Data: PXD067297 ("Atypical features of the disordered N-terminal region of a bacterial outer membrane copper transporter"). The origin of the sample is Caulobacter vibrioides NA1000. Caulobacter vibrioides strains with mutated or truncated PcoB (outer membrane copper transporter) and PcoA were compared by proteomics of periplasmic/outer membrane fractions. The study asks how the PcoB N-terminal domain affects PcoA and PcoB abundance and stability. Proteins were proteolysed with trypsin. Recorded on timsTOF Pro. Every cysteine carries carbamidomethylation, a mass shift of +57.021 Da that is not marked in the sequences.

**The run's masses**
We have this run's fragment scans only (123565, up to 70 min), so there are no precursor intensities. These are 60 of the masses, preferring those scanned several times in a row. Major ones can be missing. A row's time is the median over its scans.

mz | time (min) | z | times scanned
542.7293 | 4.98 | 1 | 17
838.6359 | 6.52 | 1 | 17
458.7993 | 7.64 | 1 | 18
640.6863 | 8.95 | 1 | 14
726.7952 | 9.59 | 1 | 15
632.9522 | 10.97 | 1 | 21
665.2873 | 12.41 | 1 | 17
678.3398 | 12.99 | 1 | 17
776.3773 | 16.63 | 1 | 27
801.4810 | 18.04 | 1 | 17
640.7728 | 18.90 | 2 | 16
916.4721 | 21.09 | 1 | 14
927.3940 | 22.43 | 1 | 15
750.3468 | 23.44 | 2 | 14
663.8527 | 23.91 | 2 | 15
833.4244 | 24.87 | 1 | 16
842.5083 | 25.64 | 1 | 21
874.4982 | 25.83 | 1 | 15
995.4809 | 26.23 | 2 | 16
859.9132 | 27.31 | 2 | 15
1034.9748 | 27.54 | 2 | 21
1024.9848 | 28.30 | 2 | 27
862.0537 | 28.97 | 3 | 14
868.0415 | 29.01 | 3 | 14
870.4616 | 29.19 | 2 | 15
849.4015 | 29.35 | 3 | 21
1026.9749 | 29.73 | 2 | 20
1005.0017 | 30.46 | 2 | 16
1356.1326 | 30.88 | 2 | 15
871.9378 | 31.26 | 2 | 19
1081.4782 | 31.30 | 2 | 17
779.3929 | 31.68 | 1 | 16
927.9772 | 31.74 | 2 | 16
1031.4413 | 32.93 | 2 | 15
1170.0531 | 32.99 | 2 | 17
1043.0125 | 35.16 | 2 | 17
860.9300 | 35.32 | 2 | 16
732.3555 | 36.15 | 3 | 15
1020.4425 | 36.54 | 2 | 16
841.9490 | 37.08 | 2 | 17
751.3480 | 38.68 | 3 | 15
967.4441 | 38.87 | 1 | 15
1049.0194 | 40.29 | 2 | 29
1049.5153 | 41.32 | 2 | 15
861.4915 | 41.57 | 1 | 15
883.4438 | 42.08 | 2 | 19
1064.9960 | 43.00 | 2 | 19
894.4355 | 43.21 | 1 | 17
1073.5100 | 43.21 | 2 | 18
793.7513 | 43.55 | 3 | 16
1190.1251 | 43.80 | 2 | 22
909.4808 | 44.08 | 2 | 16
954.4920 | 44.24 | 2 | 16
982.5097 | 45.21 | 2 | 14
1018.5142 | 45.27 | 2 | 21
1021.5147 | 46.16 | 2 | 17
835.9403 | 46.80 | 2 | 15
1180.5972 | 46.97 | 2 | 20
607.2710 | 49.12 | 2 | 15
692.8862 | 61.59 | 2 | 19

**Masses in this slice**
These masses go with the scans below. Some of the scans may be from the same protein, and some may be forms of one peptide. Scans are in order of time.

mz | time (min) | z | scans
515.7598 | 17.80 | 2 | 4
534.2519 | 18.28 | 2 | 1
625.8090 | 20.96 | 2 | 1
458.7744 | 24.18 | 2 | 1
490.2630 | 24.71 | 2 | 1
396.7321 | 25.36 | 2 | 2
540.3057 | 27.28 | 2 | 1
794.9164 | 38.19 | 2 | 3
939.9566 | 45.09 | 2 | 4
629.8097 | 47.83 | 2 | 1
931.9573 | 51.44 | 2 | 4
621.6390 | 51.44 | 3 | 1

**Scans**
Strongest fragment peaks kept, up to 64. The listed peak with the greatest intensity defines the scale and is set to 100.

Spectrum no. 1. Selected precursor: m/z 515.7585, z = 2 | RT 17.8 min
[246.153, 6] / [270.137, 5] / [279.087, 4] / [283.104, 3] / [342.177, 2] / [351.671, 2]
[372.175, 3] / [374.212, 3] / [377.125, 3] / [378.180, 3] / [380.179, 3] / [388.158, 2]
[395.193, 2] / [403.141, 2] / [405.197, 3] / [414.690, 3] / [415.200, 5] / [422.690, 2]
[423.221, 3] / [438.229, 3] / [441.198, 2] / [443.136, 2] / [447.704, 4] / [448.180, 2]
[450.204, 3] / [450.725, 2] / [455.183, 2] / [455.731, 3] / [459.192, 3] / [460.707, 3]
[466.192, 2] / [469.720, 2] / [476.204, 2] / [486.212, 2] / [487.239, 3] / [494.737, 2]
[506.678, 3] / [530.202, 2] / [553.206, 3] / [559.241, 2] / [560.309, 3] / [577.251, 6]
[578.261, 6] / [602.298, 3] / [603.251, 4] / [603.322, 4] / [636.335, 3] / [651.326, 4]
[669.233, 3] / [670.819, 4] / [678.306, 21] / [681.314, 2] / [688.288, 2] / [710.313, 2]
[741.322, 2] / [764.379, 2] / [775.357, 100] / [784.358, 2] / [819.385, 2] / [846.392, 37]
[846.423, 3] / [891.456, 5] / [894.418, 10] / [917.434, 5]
Leading candidate: LAAPTTDDAR
Match confidence: firm
Source protein: Tryptophan synthase alpha chain (trpA, B8H661)
Annotated peaks: {"246.15": "y2 +AR", "476.20": "y4 +DD", "577.25": "y5 +T", "678.31": "y6 +T", "775.36": "y7 +P", "846.39": "y8 +A", "917.43": "y9 +A", "459.19": "y4-NH3", "559.24": "y5-H2O", "414.69": "y8-H2O(2+)"}

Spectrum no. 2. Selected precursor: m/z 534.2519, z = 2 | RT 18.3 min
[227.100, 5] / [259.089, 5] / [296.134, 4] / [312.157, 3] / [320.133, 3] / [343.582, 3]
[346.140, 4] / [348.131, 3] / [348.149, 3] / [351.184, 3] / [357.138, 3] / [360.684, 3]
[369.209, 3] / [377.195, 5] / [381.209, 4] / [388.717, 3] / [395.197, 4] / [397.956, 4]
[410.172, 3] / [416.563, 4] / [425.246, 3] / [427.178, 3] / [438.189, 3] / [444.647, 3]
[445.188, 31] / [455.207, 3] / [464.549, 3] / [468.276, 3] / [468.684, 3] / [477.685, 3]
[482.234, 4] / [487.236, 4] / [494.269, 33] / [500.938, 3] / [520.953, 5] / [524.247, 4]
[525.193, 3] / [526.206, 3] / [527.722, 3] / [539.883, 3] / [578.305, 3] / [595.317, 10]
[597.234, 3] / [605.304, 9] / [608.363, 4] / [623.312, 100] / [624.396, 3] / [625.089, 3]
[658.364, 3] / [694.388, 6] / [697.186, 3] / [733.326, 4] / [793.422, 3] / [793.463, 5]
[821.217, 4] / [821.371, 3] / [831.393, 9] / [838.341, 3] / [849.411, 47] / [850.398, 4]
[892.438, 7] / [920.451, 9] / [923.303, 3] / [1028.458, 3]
Leading candidate: HGTVVEPEAE
Match confidence: firm
Source protein: GntR-family transcriptional regulator (CCNA_00824, A0A0H3C5M5)
Annotated peaks: {"348.13": "y3 +EAE", "445.19": "y4 +P", "296.13": "b3 +HGT", "395.20": "b4 +V", "494.27": "b5 +V", "623.31": "b6 +E", "312.16": "b6(2+)", "360.68": "b7(2+) +P", "849.41": "b8 +E", "920.45": "b9 +A", "427.18": "y4-H2O", "377.20": "b4-H2O", "605.30": "b6-H2O", "831.39": "b8-H2O", "595.32": "a6", "227.10": "internal EP", "455.21": "internal VEPE"}

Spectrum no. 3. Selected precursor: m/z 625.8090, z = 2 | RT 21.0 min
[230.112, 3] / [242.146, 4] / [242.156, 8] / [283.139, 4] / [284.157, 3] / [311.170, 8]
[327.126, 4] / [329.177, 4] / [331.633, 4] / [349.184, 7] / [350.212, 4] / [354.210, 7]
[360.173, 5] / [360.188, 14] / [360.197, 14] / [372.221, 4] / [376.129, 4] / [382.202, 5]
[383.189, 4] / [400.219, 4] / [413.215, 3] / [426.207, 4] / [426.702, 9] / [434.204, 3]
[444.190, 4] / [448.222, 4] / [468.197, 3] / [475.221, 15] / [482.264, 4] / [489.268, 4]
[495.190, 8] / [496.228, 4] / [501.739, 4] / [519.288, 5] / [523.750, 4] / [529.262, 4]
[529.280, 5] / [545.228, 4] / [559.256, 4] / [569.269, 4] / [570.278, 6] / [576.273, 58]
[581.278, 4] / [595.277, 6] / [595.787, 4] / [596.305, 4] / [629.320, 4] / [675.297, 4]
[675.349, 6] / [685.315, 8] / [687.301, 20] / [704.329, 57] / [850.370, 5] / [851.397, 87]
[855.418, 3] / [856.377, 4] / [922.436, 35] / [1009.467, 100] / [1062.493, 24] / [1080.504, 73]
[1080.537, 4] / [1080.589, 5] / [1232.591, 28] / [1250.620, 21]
Leading candidate: AVASAFQTDQGR
Match confidence: firm
Source protein: Membrane lipoprotein (CCNA_02406, A0A0H3CAD4)
Annotated peaks: {"360.20": "y3 +QGR", "475.22": "y4 +D", "576.27": "y5 +T", "704.33": "y6 +Q", "851.40": "y7 +F", "426.21": "y7(2+)", "922.44": "y8 +A", "1009.47": "y9 +S", "1080.50": "y10 +A", "242.15": "b3 +AVA", "329.18": "b4 +S", "400.22": "b5 +A", "675.35": "b7 +FQ", "687.30": "y6-NH3", "496.23": "y9-H2O(2+)", "1062.49": "y10-H2O", "581.28": "y11-H2O(2+)", "311.17": "b4-H2O", "382.20": "b5-H2O", "529.28": "b6-H2O", "372.22": "a5", "230.11": "internal QT", "434.20": "internal SAFQ"}

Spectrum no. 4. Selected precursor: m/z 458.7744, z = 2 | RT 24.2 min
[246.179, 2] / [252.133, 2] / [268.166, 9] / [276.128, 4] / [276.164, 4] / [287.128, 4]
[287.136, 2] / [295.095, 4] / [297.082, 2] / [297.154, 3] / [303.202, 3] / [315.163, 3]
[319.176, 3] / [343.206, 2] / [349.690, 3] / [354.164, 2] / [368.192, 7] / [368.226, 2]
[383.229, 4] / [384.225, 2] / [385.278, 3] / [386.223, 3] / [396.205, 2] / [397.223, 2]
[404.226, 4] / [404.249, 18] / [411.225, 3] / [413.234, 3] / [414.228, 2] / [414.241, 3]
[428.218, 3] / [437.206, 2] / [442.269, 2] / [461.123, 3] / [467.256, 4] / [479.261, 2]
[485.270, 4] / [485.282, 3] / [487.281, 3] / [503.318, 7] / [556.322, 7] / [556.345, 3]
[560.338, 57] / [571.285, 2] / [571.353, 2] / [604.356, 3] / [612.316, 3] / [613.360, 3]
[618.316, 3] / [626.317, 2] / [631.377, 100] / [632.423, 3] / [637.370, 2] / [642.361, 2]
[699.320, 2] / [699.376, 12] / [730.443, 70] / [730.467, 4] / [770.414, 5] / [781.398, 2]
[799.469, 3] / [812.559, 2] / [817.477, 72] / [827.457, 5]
Leading candidate: VSVAGVTGVK
Match confidence: firm
Source protein: Tryptophan synthase alpha chain (trpA, B8H661)
Annotated peaks: {"246.18": "y2 +VK", "303.20": "y3 +G", "404.25": "y4 +T", "503.32": "y5 +V", "560.34": "y6 +G", "631.38": "y7 +A", "730.44": "y8 +V", "817.48": "y9 +S", "613.36": "y7-H2O", "799.47": "y9-H2O", "268.17": "b3-H2O", "315.16": "internal SVAG"}

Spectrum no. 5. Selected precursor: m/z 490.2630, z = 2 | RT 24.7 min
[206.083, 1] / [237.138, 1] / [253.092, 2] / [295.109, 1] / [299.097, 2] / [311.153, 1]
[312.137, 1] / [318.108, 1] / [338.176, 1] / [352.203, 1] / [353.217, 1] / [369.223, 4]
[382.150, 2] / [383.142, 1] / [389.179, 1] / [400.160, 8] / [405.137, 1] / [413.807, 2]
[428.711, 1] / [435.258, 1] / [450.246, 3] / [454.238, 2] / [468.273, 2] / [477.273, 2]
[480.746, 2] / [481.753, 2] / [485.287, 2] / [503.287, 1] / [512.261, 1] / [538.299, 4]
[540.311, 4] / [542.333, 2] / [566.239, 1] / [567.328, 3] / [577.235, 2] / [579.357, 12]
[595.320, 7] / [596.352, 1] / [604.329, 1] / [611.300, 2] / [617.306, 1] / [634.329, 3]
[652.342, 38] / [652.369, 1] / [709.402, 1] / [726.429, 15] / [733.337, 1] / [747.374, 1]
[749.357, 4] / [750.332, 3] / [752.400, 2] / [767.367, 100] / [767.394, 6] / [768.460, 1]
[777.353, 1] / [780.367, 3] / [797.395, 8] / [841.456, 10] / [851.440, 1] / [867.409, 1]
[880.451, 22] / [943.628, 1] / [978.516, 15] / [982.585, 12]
Leading candidate: VLDGGSLYR
Match confidence: firm
Source protein: Conserved hypothetical cytosolic protein (CCNA_02249, A0A0H3C9C8)
Annotated peaks: {"538.30": "y4", "595.32": "y5 +G", "652.34": "y6 +G", "767.37": "y7 +D", "880.45": "y8 +L", "634.33": "y6-H2O", "749.36": "y7-H2O", "481.75": "p-NH3(2+)"}

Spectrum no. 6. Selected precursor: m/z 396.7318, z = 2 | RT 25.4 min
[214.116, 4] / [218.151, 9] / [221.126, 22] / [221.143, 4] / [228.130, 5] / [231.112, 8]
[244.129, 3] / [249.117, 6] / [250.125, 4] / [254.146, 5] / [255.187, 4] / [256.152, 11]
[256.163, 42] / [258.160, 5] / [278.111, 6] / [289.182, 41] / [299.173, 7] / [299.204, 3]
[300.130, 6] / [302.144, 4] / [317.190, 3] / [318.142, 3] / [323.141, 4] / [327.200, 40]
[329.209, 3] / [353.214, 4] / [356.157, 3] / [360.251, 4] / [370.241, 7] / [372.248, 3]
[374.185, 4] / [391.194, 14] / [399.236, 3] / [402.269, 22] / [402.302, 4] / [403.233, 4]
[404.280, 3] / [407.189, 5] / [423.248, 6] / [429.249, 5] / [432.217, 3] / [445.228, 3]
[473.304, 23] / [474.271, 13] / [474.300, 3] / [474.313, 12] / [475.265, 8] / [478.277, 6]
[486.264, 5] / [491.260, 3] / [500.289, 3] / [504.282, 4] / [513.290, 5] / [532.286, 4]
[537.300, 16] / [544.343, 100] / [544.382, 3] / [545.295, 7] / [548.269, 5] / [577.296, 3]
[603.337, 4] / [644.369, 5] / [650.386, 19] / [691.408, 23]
Leading candidate: TFAALAAK
Match confidence: firm
Source protein: Tryptophan synthase alpha chain (trpA, B8H661)
Annotated peaks: {"218.15": "y2 +AK", "289.18": "y3 +A", "402.27": "y4 +L", "473.30": "y5 +A", "544.34": "y6 +A", "691.41": "y7 +F", "249.12": "b2 +TF", "391.19": "b4 +AA", "504.28": "b5 +L", "231.11": "b2-H2O", "302.14": "b3-H2O", "486.26": "b5-H2O", "221.13": "a2", "256.16": "internal AAL", "327.20": "internal AALA", "403.23": "internal FAAL"}

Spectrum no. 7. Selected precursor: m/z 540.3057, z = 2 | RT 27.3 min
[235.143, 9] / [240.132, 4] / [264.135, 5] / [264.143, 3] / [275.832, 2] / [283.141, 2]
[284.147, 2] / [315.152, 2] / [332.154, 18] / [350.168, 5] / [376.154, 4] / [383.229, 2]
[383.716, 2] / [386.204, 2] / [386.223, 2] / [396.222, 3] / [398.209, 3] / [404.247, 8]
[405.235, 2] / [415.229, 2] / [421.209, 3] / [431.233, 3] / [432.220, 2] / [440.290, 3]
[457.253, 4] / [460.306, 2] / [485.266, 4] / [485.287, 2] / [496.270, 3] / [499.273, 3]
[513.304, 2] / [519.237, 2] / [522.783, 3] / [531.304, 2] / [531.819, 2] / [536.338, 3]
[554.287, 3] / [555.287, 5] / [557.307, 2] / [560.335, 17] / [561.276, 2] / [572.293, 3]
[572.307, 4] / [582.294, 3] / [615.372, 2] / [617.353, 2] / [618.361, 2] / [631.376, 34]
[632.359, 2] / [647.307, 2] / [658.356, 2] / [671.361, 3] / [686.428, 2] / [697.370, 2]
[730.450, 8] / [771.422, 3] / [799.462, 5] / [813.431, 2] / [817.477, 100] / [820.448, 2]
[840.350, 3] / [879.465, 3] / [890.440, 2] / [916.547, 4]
Compared with scan 4, this peptide measures about 163.06 Da heavier. The peaks in common include that scan's y4, y6, y7, y8 and y9.
Leading candidate: YVSVAGVTGVK
Match confidence: firm
Source protein: Tryptophan synthase alpha chain (trpA, B8H661)
Annotated peaks: {"404.25": "y4", "560.34": "y6 +GV", "631.38": "y7 +A", "730.45": "y8 +V", "817.48": "y9 +S", "916.55": "y10 +V", "350.17": "b3 +YVS", "799.46": "y9-H2O", "431.23": "b4-H2O", "658.36": "b7-H2O", "235.14": "a2", "531.30": "p-H2O(2+)"}

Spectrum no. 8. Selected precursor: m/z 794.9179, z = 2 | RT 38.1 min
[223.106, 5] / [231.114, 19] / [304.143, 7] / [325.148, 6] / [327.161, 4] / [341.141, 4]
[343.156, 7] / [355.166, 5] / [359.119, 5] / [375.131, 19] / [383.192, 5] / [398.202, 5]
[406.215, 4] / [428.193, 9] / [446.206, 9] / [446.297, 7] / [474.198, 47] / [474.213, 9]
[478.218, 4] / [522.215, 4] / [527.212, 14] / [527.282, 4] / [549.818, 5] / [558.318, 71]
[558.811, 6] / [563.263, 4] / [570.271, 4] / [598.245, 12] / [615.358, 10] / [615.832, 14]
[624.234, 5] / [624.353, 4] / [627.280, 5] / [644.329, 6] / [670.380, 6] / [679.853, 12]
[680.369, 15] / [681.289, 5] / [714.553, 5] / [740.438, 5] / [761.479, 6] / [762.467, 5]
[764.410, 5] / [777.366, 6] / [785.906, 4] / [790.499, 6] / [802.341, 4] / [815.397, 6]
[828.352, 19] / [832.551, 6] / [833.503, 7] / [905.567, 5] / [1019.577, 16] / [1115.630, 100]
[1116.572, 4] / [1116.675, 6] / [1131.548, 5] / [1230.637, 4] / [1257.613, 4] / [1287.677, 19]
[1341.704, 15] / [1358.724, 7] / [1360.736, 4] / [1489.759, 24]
Leading candidate: VMAGDPDAATTLSVLK
Match confidence: good
Source protein: Tryptophan synthase alpha chain (trpA, B8H661)
Annotated peaks: {"446.30": "y4", "761.48": "y7 +TTL", "1115.63": "y11", "558.32": "y11(2+)", "1230.64": "y12 +D", "615.83": "y12(2+)", "1287.68": "y13 +G", "1358.72": "y14 +A", "679.85": "y14(2+)", "1489.76": "y15 +M", "231.11": "b2 +VM", "474.20": "b5 +AGD", "828.35": "b9", "1341.70": "y14-NH3", "446.21": "a5", "785.91": "p-H2O(2+)", "375.13": "internal MAGD"}

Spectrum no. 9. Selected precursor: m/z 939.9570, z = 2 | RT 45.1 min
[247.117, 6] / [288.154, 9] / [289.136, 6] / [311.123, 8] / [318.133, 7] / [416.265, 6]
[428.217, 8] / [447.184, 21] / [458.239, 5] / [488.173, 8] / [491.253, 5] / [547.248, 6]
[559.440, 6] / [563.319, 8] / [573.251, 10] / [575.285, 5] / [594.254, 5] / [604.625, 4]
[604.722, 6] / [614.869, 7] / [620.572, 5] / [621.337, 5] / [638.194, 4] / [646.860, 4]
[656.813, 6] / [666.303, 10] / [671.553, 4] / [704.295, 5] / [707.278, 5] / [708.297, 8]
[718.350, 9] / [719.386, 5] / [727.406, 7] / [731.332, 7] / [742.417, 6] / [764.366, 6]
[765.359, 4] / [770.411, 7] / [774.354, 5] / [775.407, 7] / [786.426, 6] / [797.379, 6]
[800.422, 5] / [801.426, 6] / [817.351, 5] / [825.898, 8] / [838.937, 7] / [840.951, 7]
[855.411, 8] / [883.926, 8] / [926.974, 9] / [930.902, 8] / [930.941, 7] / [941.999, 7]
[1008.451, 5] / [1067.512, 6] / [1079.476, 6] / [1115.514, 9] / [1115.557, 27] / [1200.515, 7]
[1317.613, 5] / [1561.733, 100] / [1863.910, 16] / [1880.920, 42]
Leading candidate: LGFPFSDPM(+15.99)AEGPTIQR
Match confidence: tentative
Source protein: Tryptophan synthase alpha chain (trpA, B8H661), if the peptide is right
Annotated peaks: {"416.27": "y3 +IQR", "800.42": "y7", "1115.56": "y10 +PM(+15.99)A", "1317.61": "y12 +SD", "1561.73": "y14 +PF", "764.37": "b7", "1008.45": "b9 +PM(+15.99)", "1079.48": "b10 +A", "930.94": "p-H2O(2+)"}

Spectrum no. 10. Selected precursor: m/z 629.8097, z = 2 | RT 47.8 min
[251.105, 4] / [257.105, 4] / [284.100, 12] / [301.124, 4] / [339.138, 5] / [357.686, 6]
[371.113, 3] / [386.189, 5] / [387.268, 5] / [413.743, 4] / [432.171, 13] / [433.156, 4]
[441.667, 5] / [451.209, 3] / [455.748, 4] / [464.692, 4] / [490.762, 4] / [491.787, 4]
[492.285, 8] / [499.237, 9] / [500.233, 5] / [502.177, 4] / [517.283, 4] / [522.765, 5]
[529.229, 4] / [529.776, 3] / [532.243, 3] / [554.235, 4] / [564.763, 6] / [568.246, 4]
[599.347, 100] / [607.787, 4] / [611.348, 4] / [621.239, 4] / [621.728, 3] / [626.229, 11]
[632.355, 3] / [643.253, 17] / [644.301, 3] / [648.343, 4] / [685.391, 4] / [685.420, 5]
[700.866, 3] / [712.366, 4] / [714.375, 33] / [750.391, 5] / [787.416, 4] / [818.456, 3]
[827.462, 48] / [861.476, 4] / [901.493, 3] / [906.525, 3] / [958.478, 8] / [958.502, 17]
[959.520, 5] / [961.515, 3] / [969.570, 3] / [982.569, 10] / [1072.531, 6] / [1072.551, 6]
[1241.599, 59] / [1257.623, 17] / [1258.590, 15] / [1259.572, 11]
Leading candidate: WNMLDPDVLR
Match confidence: firm
Source protein: GntR-family transcriptional regulator (CCNA_00824, A0A0H3C5M5)
Annotated peaks: {"387.27": "y3 +VLR", "599.35": "y5 +PD", "714.38": "y6 +D", "357.69": "y6(2+)", "827.46": "y7 +L", "958.50": "y8 +M", "1072.55": "y9 +N", "301.12": "b2 +WN", "432.17": "b3 +M", "284.10": "b2-NH3", "643.25": "b5-NH3"}

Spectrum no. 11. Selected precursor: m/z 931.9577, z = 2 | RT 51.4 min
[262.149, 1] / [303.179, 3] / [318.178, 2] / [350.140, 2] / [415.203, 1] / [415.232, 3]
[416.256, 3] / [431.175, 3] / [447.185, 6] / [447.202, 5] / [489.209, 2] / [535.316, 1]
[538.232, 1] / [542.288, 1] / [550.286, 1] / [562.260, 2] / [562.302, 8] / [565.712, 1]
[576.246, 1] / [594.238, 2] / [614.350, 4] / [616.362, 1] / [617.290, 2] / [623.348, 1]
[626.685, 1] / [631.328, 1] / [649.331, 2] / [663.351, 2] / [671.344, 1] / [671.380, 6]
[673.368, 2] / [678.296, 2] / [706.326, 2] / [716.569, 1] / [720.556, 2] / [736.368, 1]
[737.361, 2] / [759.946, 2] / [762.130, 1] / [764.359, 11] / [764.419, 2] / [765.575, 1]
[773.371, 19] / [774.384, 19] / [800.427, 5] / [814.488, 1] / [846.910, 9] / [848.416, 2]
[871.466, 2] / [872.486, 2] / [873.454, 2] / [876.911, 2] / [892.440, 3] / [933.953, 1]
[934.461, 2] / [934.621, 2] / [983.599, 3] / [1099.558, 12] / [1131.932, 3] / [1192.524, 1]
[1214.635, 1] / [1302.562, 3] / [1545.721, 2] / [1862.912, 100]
Leading candidate: LGFPFSDPMAEGPTIQR
Match confidence: firm
Source protein: Tryptophan synthase alpha chain (trpA, B8H661)
Annotated peaks: {"303.18": "y2 +QR", "416.26": "y3 +I", "614.35": "y5 +PT", "671.38": "y6 +G", "800.43": "y7 +E", "871.47": "y8 +A", "1099.56": "y10 +PM", "550.29": "y10(2+)", "1545.72": "y14", "773.37": "y14(2+)", "846.91": "y15(2+) +F", "318.18": "b3 +LGF", "415.23": "b4 +P", "562.30": "b5 +F", "649.33": "b6 +S", "764.36": "b7 +D", "1192.52": "b11", "631.33": "b6-H2O", "736.37": "a7", "1862.91": "p", "447.19": "internal PFSD"}

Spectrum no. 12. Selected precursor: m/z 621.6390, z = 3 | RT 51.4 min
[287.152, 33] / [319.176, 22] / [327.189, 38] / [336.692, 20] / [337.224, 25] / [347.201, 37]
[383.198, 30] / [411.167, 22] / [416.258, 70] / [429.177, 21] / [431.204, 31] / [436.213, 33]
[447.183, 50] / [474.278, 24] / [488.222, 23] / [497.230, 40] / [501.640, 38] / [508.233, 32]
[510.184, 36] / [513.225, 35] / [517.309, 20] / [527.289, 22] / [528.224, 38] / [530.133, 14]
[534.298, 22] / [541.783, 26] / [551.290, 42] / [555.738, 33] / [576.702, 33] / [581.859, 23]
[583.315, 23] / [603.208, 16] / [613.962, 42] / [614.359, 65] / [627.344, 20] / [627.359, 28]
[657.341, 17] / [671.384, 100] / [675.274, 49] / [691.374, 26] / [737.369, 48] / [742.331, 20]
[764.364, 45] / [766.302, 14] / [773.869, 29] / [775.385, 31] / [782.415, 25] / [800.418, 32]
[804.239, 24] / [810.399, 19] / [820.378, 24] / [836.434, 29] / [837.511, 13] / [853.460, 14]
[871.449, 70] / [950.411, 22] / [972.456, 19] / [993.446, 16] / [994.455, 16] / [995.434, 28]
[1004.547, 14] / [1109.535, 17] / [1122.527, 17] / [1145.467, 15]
The same neutral mass as scan 11, in a different charge state and at about the same time. Shared peaks include scan 11's b7, y3, y5, y6, y7 and y8.
Leading candidate: LGFPFSDPMAEGPTIQR
Match confidence: good
Source protein: Tryptophan synthase alpha chain (trpA, B8H661)
Annotated peaks: {"416.26": "y3 +IQR", "517.31": "y4 +T", "614.36": "y5 +P", "671.38": "y6 +G", "800.42": "y7 +E", "871.45": "y8 +A", "764.36": "b7", "327.19": "y6-H2O(2+)", "782.42": "y7-H2O", "853.46": "y8-H2O", "429.18": "internal PMAE", "447.18": "internal PFSD", "675.27": "internal PFSDPM"}

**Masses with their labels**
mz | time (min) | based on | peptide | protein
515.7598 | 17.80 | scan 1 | LAAPTTDDAR | trpA
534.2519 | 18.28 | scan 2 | HGTVVEPEAE | GntR-family transcriptional regulator (A0A0H3C5M5)
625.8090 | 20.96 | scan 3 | AVASAFQTDQGR | Membrane lipoprotein (A0A0H3CAD4)
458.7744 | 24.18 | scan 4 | VSVAGVTGVK | trpA
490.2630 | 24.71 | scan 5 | VLDGGSLYR | Conserved hypothetical cytosolic protein (A0A0H3C9C8)
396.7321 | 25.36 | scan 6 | TFAALAAK | trpA
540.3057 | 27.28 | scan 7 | YVSVAGVTGVK | trpA
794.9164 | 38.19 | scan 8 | VMAGDPDAATTLSVLK | trpA
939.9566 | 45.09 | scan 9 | LGFPFSDPM(+15.99)AEGPTIQR (only a guess) | trpA, if the peptide is right
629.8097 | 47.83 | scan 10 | WNMLDPDVLR | GntR-family transcriptional regulator (A0A0H3C5M5)
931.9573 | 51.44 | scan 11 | LGFPFSDPMAEGPTIQR | trpA
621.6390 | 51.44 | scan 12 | LGFPFSDPMAEGPTIQR | trpA

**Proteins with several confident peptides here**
- Scans 1, 4, 6, 7, 8, 11 and 12: 6 peptides of Tryptophan synthase alpha chain (trpA, B8H661). These scans cover residues 25-40, 52-68, 115-122, 155-164 and 178-188 of its 275 residues. Scan 9 may belong here too.
- Scans 2 and 10: 2 peptides of GntR-family transcriptional regulator (CCNA_00824, A0A0H3C5M5). These scans cover residues 67-86 of its 242 residues.